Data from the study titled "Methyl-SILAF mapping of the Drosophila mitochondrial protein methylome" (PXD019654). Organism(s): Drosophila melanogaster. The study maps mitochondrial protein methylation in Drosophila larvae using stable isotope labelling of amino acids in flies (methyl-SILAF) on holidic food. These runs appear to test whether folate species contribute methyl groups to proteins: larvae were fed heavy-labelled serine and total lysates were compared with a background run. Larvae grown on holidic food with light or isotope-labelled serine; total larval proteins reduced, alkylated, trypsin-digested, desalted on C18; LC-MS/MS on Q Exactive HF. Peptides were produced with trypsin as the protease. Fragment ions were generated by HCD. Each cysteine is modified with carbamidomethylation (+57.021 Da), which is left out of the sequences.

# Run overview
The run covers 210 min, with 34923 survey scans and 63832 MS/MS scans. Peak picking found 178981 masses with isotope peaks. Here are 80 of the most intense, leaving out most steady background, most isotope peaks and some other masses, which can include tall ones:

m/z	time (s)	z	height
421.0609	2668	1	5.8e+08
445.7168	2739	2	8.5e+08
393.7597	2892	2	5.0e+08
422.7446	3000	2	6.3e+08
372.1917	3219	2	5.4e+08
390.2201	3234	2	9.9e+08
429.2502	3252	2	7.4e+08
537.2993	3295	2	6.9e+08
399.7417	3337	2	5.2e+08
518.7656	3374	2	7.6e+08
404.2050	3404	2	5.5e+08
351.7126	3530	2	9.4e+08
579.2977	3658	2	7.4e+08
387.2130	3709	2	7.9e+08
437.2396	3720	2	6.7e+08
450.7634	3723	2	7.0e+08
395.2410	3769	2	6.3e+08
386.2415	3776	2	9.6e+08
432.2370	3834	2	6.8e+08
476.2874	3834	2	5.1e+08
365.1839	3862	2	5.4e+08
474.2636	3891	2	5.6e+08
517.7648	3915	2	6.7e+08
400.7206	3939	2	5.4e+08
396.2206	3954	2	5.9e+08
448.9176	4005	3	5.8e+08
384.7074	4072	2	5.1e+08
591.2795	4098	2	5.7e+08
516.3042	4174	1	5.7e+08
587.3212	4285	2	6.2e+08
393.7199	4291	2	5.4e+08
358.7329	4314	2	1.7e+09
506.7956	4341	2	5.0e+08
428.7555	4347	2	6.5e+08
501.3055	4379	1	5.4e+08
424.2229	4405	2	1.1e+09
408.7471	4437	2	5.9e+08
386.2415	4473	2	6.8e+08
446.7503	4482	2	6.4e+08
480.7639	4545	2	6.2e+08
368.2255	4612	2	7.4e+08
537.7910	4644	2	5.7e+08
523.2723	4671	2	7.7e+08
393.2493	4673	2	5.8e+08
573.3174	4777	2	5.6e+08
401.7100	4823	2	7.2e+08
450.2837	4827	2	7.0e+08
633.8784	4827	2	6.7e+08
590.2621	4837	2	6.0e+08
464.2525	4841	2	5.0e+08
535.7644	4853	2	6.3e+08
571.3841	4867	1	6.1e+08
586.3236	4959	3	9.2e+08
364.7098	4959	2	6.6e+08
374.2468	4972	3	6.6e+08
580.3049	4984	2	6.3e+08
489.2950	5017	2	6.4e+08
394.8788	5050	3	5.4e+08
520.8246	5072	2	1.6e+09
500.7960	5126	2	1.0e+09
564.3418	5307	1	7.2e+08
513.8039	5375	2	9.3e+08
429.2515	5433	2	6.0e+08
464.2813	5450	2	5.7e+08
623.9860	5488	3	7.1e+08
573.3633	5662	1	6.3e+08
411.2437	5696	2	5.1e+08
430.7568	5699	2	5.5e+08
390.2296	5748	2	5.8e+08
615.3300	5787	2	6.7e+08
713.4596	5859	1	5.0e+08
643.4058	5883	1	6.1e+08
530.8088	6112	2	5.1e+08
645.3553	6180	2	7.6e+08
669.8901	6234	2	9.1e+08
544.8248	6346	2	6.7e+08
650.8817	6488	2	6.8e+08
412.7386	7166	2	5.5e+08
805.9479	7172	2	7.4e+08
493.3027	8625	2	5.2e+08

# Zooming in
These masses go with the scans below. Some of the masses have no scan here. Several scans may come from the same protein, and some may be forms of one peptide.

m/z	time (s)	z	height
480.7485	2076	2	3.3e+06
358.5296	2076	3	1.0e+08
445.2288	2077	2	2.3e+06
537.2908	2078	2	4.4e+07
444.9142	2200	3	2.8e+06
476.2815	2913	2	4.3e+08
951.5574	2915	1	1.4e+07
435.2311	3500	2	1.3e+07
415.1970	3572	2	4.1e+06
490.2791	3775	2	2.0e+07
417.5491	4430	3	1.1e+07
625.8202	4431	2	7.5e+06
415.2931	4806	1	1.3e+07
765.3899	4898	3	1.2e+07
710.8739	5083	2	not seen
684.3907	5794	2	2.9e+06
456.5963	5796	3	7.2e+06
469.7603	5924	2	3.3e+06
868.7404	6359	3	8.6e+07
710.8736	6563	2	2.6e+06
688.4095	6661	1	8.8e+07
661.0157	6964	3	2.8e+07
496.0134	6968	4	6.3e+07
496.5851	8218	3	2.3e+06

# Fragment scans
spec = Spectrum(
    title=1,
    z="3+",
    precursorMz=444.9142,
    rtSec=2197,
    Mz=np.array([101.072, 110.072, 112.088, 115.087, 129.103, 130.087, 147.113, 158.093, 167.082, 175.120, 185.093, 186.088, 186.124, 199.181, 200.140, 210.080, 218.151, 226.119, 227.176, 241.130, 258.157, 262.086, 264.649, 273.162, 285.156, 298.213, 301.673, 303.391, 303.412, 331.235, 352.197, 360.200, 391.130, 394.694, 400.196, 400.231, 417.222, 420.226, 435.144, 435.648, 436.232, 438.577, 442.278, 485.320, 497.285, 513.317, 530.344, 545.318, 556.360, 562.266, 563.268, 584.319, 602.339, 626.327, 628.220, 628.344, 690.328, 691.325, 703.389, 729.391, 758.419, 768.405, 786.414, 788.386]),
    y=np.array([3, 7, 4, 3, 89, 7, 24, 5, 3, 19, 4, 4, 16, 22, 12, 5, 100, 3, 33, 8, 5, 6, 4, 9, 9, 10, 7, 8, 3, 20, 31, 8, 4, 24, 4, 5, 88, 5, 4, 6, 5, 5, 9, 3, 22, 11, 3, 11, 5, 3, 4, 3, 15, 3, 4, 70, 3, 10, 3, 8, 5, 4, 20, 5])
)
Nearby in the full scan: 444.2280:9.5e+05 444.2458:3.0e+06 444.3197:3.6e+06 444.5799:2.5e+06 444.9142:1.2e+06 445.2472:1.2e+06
Peptide matches:
1) TRLAADTGKGGQR with an M+2 precursor	0.99
From: ADP,ATP carrier protein (sesB, Q26365)
Fragment ions:
ion	m/z
immonium Q	101.072
immonium R-NH3	112.088
y1-NH3	158.093
y1	175.120
int(GQ)	186.088
b3^2	186.124
b2-NH3	241.130
b2	258.157
y5-NH3^2	264.649
y5^2	273.162
y6^2	301.673
y7^2	352.197
y3	360.200
y4-NH3	400.196
y4	417.222
b4	442.278
a5	485.320
b5	513.317
y5	545.318
y6	602.339
b6	628.344
y7	703.389
b7	729.391
a8	758.419
b8-H2O	768.405
b8	786.414

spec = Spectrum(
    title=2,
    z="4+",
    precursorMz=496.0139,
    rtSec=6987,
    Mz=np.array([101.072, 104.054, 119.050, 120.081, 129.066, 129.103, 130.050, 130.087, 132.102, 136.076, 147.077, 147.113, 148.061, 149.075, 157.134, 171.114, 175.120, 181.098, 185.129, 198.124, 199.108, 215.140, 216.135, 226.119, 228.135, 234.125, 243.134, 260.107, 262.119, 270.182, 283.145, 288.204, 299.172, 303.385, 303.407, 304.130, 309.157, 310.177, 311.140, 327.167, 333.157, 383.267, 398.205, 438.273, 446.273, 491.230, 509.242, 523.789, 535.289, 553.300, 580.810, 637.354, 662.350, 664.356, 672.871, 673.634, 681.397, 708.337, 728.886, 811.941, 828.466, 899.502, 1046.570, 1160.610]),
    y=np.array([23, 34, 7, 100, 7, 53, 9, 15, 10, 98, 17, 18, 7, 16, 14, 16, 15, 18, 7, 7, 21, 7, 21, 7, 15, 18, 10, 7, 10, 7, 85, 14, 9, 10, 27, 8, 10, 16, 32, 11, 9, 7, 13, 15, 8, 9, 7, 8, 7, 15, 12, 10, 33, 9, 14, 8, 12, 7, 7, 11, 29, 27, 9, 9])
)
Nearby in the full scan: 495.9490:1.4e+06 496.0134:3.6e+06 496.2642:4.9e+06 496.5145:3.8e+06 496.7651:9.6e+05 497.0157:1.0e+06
Peptide matches:
1) YFPTQALNFAFKDKYK	0.99
From: ADP,ATP carrier protein (sesB, Q26365)
Fragment ions:
ion	m/z
immonium Q	101.072
immonium F	120.081
y1-H2O	129.103
y1-NH3	130.087
immonium Y	136.076
y2-NH3^2	147.077
y1	147.113
int(AL-CO)	157.134
int(PT-CO)	171.114
int(PT-H2O)	181.098
int(AL)	185.129
int(PT)	199.108
int(LN)	228.135
int(NF-CO)	234.125
int(NF)	262.119
a2	283.145
int(ALN)	299.172
int(PTQ-H2O)	309.157
y2	310.177
b2	311.140
int(PTQ)	327.167
int(NFA)	333.157
int(PTQA)	398.205
y3	438.273
b4-H2O	491.230
b4	509.242
y8^2	523.789
y4-H2O	535.289
y4	553.300
y9^2	580.810
y10^2	637.354
y11^2	672.871
y5	681.397
b6	708.337
y6	828.466
y7	899.502
y8	1046.570
y9	1160.610

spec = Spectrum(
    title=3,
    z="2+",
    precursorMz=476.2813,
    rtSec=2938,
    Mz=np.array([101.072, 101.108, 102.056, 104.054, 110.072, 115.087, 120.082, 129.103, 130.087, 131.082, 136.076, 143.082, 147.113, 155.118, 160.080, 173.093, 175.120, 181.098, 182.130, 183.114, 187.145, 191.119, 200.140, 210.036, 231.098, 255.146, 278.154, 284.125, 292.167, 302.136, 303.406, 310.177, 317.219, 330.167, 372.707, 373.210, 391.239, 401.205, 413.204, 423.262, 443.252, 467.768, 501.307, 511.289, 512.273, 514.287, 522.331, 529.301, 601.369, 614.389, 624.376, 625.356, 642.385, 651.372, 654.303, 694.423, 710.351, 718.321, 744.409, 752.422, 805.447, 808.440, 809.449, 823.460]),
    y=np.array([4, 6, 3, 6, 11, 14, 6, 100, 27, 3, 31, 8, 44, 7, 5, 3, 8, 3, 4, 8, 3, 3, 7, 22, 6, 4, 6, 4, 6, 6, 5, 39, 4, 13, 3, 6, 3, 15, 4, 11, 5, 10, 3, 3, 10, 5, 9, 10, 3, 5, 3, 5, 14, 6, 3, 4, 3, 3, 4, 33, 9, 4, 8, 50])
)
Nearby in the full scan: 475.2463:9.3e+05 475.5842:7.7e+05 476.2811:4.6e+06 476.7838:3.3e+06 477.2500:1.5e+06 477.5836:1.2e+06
Peptide matches:
1) KATEVIYK	0.99
From: ADP,ATP carrier protein (sesB, Q26365)
Fragment ions:
ion	m/z
a1	101.108
immonium E	102.056
y1-H2O	129.103
y1-NH3	130.087
immonium Y	136.076
y1	147.113
int(AT)	173.093
b2-H2O	182.130
b2-NH3	183.114
b2	200.140
int(TE)	231.098
int(ATE-H2O)	284.125
y2-H2O	292.167
int(ATE)	302.136
y2	310.177
int(TEV)	330.167
int(ATEV)	401.205
b4-NH3	413.204
y3	423.262
int(TEVI)	443.252
prec-NH3^2	467.768
a5	501.307
b5-H2O	511.289
b5-NH3	512.273
y4	522.331
b5	529.301
a6	614.389
b6-H2O	624.376
b6-NH3	625.356
b6	642.385
y5	651.372
y6	752.422
b7	805.447
y7	823.460

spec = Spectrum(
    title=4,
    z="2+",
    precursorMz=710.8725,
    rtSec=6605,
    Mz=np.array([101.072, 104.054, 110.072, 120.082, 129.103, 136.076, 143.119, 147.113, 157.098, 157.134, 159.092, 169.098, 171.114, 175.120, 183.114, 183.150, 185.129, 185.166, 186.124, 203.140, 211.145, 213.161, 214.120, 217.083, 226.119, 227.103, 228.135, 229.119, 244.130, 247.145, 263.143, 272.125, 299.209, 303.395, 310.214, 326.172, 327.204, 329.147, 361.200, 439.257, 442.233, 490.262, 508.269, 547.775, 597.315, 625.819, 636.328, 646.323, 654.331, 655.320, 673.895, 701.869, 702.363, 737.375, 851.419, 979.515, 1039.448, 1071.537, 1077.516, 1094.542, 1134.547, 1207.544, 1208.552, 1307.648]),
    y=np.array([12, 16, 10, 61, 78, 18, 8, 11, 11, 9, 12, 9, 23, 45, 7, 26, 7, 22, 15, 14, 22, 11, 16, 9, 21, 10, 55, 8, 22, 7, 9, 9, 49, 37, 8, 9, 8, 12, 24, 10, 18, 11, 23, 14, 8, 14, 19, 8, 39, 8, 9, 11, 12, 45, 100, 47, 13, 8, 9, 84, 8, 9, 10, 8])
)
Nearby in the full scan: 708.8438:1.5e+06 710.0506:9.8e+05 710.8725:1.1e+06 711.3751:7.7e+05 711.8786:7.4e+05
Peptide matches:
1) LGGVDKNTQFWR	0.99
From: ADP,ATP carrier protein (sesB, Q26365)
Fragment ions:
ion	m/z
immonium Q	101.072
immonium F	120.082
int(GV-CO)	129.103
a2	143.119
int(GV)	157.098
immonium W	159.092
b2	171.114
y1	175.120
int(GGV)	214.120
b3	228.135
int(DK)	244.130
int(GVD)	272.125
a4	299.209
b4	327.204
int(GGVD)	329.147
y2	361.200
b5	442.233
y7^2	490.262
y3	508.269
y8^2	547.775
y9^2	597.315
y10^2	625.819
y4	636.328
y11^2	654.331
prec-H2O^2	701.869
prec-NH3^2	702.363
y5	737.375
y6	851.419
y7	979.515
y8-NH3	1077.516
y8	1094.542
y11	1307.648

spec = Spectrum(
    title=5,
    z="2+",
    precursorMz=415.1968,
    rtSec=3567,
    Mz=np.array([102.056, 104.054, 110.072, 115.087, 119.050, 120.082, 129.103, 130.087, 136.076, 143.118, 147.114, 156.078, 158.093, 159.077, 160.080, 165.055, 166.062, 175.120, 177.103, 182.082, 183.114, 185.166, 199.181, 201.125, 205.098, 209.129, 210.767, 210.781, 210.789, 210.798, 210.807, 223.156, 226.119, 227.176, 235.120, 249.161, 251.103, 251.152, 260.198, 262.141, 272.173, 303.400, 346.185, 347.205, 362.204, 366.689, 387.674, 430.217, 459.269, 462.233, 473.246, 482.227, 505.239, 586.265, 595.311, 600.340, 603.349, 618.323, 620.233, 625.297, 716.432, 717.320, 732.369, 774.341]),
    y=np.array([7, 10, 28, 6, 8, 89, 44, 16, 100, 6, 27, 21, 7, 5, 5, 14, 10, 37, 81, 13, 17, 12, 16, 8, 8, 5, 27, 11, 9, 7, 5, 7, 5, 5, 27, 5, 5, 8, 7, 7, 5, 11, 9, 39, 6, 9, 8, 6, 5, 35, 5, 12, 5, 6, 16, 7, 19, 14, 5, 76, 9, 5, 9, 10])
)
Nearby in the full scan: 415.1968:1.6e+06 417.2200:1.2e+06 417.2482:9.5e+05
Peptide matches:
1) GFYDTAR	0.90
From: ADP,ATP carrier protein (sesB, Q26365)
Fragment ions:
ion	m/z
immonium F	120.082
immonium Y	136.076
y1-NH3	158.093
y1	175.120
a2	177.103
b2	205.098
y3	347.205
y4	462.233
y5	625.297

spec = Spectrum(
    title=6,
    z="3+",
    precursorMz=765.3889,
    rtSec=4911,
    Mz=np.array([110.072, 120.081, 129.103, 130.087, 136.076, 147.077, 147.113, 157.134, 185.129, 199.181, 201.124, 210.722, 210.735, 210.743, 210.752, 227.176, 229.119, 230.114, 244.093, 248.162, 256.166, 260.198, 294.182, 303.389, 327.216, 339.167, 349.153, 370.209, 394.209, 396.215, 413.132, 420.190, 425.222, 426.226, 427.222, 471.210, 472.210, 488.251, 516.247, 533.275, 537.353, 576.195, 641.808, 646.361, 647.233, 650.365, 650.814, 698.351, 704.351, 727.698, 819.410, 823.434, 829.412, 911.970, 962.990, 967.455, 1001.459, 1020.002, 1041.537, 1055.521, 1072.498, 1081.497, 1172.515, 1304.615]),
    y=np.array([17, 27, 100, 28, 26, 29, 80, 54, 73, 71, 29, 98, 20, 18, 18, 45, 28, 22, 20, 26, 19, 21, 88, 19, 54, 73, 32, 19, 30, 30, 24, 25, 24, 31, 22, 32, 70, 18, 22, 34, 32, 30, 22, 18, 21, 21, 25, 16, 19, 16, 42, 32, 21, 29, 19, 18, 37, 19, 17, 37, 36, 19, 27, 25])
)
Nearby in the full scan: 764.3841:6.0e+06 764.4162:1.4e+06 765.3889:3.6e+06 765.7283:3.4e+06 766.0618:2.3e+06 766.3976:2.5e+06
Peptide matches:
1) LAADTGKGGQREFTGLGNCLTK	0.90
From: ADP,ATP carrier protein (sesB, Q26365)
Fragment ions:
ion	m/z
immonium F	120.081
y1-H2O	129.103
y1-NH3	130.087
y1	147.113
a2	157.134
b2	185.129
y2	248.162
b3	256.166
y7-H2O^2	394.209
y12^2	698.351
y21^3	727.698
y15^2	819.410
y17^2	911.970
b19^2	967.455
y19^2	1020.002
y20^2	1055.521

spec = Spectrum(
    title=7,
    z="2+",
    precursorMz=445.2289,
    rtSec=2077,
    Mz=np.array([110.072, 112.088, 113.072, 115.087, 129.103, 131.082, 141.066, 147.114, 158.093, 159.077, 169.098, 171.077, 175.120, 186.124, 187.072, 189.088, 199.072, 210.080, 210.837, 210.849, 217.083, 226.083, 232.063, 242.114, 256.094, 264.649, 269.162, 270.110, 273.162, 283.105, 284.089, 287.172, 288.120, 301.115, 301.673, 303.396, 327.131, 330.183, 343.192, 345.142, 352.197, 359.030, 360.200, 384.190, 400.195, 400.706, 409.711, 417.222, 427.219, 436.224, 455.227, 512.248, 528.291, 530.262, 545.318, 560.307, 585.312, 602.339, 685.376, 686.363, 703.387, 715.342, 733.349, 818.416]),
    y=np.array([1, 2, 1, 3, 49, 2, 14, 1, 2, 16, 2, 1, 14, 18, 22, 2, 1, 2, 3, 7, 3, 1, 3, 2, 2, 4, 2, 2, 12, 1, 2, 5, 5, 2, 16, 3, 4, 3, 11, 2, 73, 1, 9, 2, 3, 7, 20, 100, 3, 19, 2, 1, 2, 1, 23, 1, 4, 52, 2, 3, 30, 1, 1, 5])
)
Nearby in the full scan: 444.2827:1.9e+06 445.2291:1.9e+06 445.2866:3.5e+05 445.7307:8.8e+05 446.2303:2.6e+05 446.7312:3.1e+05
Peptide matches:
1) ADTGKGGQR	0.99
From: ADP,ATP carrier protein (sesB, Q26365)
Fragment ions:
ion	m/z
immonium R-NH3	112.088
y1-NH3	158.093
a2	159.077
y1	175.120
int(GK)	186.124
b2	187.072
int(DT-CO)	189.088
int(DT-H2O)	199.072
int(DT)	217.083
y5-NH3^2	264.649
int(TGK-H2O)	269.162
b3-H2O	270.110
y5^2	273.162
int(TGK)	287.172
b3	288.120
y6^2	301.673
b4-H2O	327.131
y7-H2O^2	343.192
b4	345.142
y7^2	352.197
y3	360.200
y4-NH3	400.195
y8-H2O^2	400.706
y8^2	409.711
y4	417.222
prec-H2O^2	436.224
b5-H2O	455.227
b6-H2O	512.248
y5-NH3	528.291
b6	530.262
y5	545.318
y6-NH3	585.312
y6	602.339
y7-H2O	685.376
y7-NH3	686.363
y7	703.387
b8	715.342
y8	818.416

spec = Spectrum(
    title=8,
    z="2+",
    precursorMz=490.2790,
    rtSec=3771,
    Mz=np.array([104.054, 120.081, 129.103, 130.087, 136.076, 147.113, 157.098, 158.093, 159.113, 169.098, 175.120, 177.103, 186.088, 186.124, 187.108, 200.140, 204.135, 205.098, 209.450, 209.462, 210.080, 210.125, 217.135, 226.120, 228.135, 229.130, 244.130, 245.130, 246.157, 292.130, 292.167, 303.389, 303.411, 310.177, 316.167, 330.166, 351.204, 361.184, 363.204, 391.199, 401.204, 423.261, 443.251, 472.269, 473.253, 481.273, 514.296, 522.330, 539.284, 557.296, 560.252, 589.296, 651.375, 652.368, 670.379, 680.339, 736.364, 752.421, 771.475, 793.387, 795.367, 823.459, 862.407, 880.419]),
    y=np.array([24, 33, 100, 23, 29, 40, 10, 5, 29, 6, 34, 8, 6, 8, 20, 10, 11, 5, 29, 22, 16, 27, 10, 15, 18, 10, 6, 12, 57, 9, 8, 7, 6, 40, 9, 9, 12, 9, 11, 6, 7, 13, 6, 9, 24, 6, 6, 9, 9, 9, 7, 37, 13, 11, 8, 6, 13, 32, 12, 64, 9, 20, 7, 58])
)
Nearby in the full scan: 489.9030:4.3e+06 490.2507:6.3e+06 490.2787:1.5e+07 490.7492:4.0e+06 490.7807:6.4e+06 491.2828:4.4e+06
Relative to scan 3, the neutral mass is about 28.00 Da heavier. Shared peaks include that scan's y1, y2, y3, y4, y5, y6 and y7. Shifted by that mass: that scan's b2 to 228.135, b5 to 557.296, b6 to 670.379.
Peptide matches:
1) (+27.99)-KATEVIYK	0.90
From: ADP,ATP carrier protein (sesB, Q26365)
Fragment ions:
ion	m/z
a1	129.103
y1-NH3	130.087
immonium Y	136.076
y1	147.113
b1	157.098
a2	200.140
b2-H2O	210.125
b2	228.135
y2-H2O	292.167
y2	310.177
int(TEV)	330.166
int(ATEV)	401.204
y3	423.261
int(TEVI)	443.251
prec-H2O^2	481.273
y4	522.330
b5-H2O	539.284
b5	557.296
y5	651.375
b6-H2O	652.368
b6	670.379
y6	752.421
y7	823.459

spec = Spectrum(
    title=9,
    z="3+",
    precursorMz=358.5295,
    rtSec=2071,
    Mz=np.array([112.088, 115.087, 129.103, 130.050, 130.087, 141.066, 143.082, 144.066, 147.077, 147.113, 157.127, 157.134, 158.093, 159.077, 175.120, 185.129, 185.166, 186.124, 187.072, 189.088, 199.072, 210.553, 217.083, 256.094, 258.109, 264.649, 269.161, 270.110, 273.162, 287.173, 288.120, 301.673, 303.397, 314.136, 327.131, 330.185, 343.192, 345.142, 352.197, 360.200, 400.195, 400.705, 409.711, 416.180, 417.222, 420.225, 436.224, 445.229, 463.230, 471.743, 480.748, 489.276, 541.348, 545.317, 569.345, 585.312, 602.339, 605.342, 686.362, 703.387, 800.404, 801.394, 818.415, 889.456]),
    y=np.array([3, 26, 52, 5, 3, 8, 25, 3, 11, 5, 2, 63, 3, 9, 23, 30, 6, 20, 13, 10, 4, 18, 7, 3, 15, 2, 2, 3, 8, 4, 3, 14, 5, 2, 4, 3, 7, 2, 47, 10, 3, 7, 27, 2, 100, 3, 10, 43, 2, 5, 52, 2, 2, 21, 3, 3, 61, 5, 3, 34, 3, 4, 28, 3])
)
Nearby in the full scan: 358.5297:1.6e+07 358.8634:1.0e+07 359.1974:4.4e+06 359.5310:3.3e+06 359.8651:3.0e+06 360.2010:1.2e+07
Relative to scan 7, this peptide measures about 184.12 Da heavier. The two peak together, so the shorter may have broken off the longer in the ion source. The peaks in common include scan 7's y5, y5^2, y6, y6^2, y7, y7^2, y8 and y8^2.
Peptide matches:
1) LAADTGKGGQR	0.99
From: ADP,ATP carrier protein (sesB, Q26365)
Fragment ions:
ion	m/z
immonium R-NH3	112.088
int(AA-CO)	115.087
int(TG-H2O)	141.066
int(AA)	143.082
a2	157.134
y1-NH3	158.093
int(TG)	159.077
y1	175.120
b2	185.129
int(GK)	186.124
int(AD)	187.072
int(DT-CO)	189.088
int(DT-H2O)	199.072
int(DT)	217.083
int(AAD)	258.109
y5-NH3^2	264.649
int(TGK-H2O)	269.161
int(ADT-H2O)	270.110
y5^2	273.162
int(TGK)	287.173
int(ADT)	288.120
y6^2	301.673
y7-H2O^2	343.192
int(ADTG)	345.142
y7^2	352.197
y3	360.200
y4-NH3	400.195
y8-H2O^2	400.705
y8^2	409.711
y4	417.222
y9-H2O^2	436.224
y9^2	445.229
y10-H2O^2	471.743
y10^2	480.748
y5	545.317
y6-NH3	585.312
y6	602.339
y7-NH3	686.362
y7	703.387
y8-H2O	800.404
y8-NH3	801.394
y8	818.415
y9	889.456

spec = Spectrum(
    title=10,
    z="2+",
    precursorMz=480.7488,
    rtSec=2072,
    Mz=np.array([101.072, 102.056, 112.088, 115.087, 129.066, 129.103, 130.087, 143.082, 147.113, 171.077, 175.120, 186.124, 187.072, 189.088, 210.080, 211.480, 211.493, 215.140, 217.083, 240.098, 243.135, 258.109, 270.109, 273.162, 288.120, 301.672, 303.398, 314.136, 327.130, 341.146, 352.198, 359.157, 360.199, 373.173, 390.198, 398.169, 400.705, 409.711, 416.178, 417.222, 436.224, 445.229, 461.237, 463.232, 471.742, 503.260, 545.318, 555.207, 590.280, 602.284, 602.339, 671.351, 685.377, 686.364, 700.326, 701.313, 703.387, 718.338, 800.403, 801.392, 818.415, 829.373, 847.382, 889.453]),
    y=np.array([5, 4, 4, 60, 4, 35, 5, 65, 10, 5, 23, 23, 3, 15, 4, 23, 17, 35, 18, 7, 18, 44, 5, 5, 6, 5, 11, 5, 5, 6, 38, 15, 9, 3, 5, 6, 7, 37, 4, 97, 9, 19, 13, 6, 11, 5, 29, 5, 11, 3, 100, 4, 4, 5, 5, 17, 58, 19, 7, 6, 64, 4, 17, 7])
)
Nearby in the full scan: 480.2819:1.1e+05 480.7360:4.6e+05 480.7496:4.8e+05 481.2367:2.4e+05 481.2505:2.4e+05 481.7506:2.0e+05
Relative to scan 7, the neutral mass is about 71.04 Da heavier. The two peak together, so the shorter may have broken off the longer in the ion source. The peaks in common include scan 7's y5, y5^2, y6, y6^2, y7, y7^2, y8 and y8^2. Shifted by that mass: that scan's b2 to 258.109 (b3 here), b3 to 359.157 (b4 here), b4 to 416.178 (b5 here).
Peptide matches:
1) AADTGKGGQR	0.99
From: ADP,ATP carrier protein (sesB, Q26365)
Fragment ions:
ion	m/z
immonium Q	101.072
immonium R-NH3	112.088
a2	115.087
b2	143.082
y1	175.120
int(GK)	186.124
int(AD)	187.072
int(DT-CO)	189.088
int(DT)	217.083
b3-H2O	240.098
b3	258.109
int(ADT-H2O)	270.109
y5^2	273.162
int(ADT)	288.120
y6^2	301.672
b4-H2O	341.146
y7^2	352.198
b4	359.157
y3	360.199
b5-H2O	398.169
y8-H2O^2	400.705
y8^2	409.711
b5	416.178
y4	417.222
y9-H2O^2	436.224
y9^2	445.229
prec-H2O^2	471.742
y5	545.318
y6	602.339
y7-H2O	685.377
y7-NH3	686.364
y7	703.387
y8-H2O	800.403
y8-NH3	801.392
y8	818.415
y9	889.453

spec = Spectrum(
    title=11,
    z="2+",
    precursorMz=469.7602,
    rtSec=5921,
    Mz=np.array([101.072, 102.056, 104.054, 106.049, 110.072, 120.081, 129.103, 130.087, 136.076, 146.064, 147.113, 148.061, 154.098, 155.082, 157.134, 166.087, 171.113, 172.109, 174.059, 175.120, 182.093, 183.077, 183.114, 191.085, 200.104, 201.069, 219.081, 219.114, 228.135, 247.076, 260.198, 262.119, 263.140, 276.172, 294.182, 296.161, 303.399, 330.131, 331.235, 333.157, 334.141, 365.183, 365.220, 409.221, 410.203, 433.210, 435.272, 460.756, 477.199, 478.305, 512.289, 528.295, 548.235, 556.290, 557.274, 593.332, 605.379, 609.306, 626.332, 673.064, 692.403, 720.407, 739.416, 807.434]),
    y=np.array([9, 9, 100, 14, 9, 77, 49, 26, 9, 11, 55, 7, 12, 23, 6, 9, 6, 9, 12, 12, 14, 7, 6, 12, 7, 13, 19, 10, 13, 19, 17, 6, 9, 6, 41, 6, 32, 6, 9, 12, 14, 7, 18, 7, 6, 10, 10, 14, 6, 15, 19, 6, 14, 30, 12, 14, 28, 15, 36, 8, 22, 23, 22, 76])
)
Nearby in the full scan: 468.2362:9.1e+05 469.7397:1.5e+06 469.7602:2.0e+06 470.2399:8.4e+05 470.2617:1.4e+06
Peptide matches:
1) QALNFAFK	0.99
From: ADP,ATP carrier protein (sesB, Q26365)
Fragment ions:
ion	m/z
a1	101.072
immonium F	120.081
y1-H2O	129.103
y1-NH3	130.087
y1	147.113
a2	172.109
b2-H2O	182.093
b2-NH3	183.077
b2	200.104
y2-H2O	276.172
y2	294.182
b3-NH3	296.161
int(NFA)	333.157
y3	365.220
b4-H2O	409.221
b4-NH3	410.203
prec-H2O^2	460.756
y4	512.289
b5-H2O	556.290
b5-NH3	557.274
y5-NH3	609.306
y5	626.332
y6	739.416

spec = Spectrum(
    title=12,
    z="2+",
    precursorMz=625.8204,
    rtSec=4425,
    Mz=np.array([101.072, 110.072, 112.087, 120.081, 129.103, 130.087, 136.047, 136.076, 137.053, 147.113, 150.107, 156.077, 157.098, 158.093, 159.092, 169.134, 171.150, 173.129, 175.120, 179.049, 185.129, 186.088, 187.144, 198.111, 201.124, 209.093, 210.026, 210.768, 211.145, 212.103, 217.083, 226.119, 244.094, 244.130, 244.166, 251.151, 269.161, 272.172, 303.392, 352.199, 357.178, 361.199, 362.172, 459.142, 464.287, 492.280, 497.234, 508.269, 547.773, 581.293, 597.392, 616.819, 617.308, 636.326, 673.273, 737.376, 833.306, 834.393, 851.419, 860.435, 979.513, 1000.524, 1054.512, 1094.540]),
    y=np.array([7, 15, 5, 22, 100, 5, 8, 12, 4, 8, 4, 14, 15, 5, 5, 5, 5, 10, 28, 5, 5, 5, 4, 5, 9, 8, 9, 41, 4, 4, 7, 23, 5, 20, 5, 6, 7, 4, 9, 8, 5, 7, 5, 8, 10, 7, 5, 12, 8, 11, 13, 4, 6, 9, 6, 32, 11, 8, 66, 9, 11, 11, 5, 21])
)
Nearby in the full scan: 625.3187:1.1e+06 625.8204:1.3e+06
Compared with scan 4, the neutral mass is about 170.10 Da lighter. The peaks in common include scan 4's y2, y3, y4, y5, y6, y7, y8 and y8^2. Moved by the same mass: that scan's b4 to 157.098 (b2 here).
Peptide matches:
1) GVDKNTQFWR	0.99
From: ADP,ATP carrier protein (sesB, Q26365)
Fragment ions:
ion	m/z
immonium Q	101.072
immonium R-NH3	112.087
immonium F	120.081
a2	129.103
b2	157.098
y1-NH3	158.093
immonium W	159.092
y1	175.120
a3	244.130
y2	361.199
b5-NH3	497.234
y3	508.269
y8^2	547.773
prec-H2O^2	616.819
prec-NH3^2	617.308
y4	636.326
y5	737.376
y6-NH3	834.393
y6	851.419
y7	979.513
y8	1094.540

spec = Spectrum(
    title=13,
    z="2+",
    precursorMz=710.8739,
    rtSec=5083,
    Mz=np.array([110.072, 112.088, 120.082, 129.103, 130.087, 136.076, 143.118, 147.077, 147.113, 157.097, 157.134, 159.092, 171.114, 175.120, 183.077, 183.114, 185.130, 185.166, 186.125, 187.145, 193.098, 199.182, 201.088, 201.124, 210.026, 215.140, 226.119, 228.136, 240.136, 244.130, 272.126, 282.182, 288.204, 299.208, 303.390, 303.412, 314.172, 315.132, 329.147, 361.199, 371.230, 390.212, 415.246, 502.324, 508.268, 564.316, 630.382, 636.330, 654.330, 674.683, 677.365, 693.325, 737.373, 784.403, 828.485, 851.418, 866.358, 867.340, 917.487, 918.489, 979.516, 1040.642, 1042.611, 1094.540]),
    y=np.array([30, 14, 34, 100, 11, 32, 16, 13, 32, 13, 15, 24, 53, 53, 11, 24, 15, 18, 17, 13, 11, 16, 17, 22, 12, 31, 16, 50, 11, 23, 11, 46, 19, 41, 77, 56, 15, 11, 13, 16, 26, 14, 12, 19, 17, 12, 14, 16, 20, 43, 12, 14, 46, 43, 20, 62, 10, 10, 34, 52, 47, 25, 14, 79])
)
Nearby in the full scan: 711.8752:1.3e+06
The same precursor as scan 4, but 25 min earlier. Shared peaks include scan 4's y2, y3, y4, y5, y6, y7, y8 and y11^2.
Peptide matches:
1) LGGVDKNTQFWR	0.99
From: ADP,ATP carrier protein (sesB, Q26365)
Fragment ions:
ion	m/z
immonium R-NH3	112.088
immonium F	120.082
a2	143.118
immonium W	159.092
b2	171.114
y1	175.120
b3	228.136
int(GVD)	272.126
int(GGVD)	329.147
y2	361.199
y3	508.268
y4	636.330
y11^2	654.330
y5	737.373
y6	851.418
y7	979.516
y8	1094.540

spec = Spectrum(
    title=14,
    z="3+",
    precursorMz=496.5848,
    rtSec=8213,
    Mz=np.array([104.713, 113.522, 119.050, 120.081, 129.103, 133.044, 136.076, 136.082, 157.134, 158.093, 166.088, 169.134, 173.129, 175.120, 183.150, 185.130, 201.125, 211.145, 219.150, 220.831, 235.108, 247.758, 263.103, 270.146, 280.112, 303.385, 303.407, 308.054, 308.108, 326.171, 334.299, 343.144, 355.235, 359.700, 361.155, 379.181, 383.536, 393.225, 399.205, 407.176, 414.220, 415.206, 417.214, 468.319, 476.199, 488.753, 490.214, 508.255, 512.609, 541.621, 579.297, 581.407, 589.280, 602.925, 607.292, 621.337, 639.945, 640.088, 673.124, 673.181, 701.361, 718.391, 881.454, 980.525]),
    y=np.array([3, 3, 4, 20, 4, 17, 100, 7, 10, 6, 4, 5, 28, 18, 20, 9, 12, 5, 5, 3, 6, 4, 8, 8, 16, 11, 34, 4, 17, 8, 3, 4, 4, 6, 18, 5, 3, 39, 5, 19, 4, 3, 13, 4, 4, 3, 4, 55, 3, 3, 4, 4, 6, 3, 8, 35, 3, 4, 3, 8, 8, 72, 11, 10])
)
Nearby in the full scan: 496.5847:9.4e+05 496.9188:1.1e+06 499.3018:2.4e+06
Peptide matches:
1) SLCFVYPLDFAR	0.99
From: ADP,ATP carrier protein (sesB, Q26365)
Fragment ions:
ion	m/z
immonium F	120.081
immonium C(cam)	133.044
immonium Y	136.076
y1-NH3	158.093
a2	173.129
y1	175.120
int(PL-CO)	183.150
b2	201.125
int(PL)	211.145
int(DF-CO)	235.108
int(DF)	263.103
int(CF-CO)	280.112
int(CF)	308.108
int(PLD)	326.171
b3-H2O	343.144
y6^2	359.700
b3	361.155
y3	393.225
int(CFV)	407.176
b4-H2O	490.214
y4	508.255
a5	579.297
b5-H2O	589.280
b5	607.292
y5	621.337
y6-NH3	701.361
y6	718.391
y7	881.454
y8	980.525

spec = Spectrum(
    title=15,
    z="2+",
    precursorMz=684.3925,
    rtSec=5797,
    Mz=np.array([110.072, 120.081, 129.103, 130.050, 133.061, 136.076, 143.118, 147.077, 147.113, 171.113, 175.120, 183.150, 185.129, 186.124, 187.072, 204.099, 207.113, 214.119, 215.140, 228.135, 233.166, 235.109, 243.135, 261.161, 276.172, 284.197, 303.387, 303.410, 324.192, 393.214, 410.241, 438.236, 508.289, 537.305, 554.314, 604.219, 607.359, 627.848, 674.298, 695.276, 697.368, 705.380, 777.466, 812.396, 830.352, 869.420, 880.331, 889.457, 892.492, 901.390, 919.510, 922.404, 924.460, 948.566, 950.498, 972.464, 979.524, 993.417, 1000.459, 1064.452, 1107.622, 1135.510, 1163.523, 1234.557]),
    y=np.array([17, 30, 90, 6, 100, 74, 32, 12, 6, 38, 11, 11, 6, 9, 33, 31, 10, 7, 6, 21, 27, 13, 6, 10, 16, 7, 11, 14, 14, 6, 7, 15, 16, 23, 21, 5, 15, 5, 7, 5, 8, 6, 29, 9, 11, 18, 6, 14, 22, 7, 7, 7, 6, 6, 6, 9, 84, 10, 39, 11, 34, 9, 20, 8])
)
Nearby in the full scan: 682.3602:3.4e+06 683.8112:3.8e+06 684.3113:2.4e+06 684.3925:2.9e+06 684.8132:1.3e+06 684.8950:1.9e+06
Peptide matches:
1) IFKSDGIVGLYR	0.99
From: ADP,ATP carrier protein (sesB, Q26365)
Fragment ions:
ion	m/z
immonium F	120.081
immonium Y	136.076
y1	175.120
a2	233.166
b2	261.161
y8-NH3^2	438.236
y4	508.289
y10^2	554.314
y5	607.359
y11^2	627.848
y7	777.466
y8	892.492
y9	979.524
y10	1107.622

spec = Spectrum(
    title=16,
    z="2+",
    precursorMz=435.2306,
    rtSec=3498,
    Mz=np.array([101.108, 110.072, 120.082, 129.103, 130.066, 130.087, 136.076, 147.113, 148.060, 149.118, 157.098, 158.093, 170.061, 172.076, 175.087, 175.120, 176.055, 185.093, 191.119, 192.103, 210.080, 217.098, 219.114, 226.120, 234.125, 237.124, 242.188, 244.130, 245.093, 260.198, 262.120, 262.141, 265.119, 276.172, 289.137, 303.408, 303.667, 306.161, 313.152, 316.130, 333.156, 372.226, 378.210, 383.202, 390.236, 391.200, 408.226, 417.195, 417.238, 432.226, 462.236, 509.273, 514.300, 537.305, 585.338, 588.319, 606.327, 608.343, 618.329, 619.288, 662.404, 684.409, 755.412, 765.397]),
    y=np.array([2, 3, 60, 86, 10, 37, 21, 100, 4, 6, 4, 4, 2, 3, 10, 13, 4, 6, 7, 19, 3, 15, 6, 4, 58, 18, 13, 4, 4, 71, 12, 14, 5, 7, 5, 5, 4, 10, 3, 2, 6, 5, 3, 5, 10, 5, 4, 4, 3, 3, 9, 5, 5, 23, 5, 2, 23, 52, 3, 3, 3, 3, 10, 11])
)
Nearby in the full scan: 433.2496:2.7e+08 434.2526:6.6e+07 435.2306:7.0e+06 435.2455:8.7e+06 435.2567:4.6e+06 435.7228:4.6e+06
Peptide matches:
1) NFAFKDK	0.99
From: ADP,ATP carrier protein (sesB, Q26365)
Fragment ions:
ion	m/z
immonium K	101.108
immonium F	120.082
y1-H2O	129.103
y1-NH3	130.087
y1	147.113
int(FA-CO)	191.119
int(FA)	219.114
a2	234.125
y2-H2O	244.130
b2-NH3	245.093
b2	262.120
y2	262.141
int(FK)	276.172
b3-NH3	316.130
b3	333.156
y3-H2O	372.226
y6^2	378.210
y3	390.236
int(FKD)	391.200
int(AFKD)	462.236
y4	537.305
y5	608.343
y6	755.412

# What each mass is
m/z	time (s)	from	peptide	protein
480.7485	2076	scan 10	AADTGKGGQR	sesB
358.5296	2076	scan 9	LAADTGKGGQR	sesB
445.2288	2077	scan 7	ADTGKGGQR	sesB
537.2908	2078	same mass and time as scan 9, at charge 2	LAADTGKGGQR	sesB
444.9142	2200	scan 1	TRLAADTGKGGQR with an M+2 precursor	sesB
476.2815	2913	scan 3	KATEVIYK	sesB
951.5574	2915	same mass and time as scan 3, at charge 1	KATEVIYK	sesB
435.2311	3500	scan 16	NFAFKDK	sesB
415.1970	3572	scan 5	GFYDTAR	sesB
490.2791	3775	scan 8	(+27.99)-KATEVIYK	sesB
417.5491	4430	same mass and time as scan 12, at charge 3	GVDKNTQFWR	sesB
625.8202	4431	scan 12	GVDKNTQFWR	sesB
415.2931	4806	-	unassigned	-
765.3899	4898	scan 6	LAADTGKGGQREFTGLGNCLTK	sesB
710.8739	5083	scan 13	LGGVDKNTQFWR	sesB
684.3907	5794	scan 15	IFKSDGIVGLYR	sesB
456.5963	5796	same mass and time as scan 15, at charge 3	IFKSDGIVGLYR	sesB
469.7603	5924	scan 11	QALNFAFK	sesB
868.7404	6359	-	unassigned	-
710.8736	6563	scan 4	LGGVDKNTQFWR	sesB
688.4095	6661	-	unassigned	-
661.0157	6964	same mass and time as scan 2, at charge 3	YFPTQALNFAFKDKYK	sesB
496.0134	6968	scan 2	YFPTQALNFAFKDKYK	sesB
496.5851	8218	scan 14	SLCFVYPLDFAR	sesB

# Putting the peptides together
- Scans 1, 2, 3, 4, 5, 6, 7, 8, 9, 10, 11, 12, 13, 14, 15 and 16: 14 peptides of ADP,ATP carrier protein (sesB, Q26365). These scans cover residues 96-111, 115-126, 142-189, 207-213 and 259-266 of its 312 residues.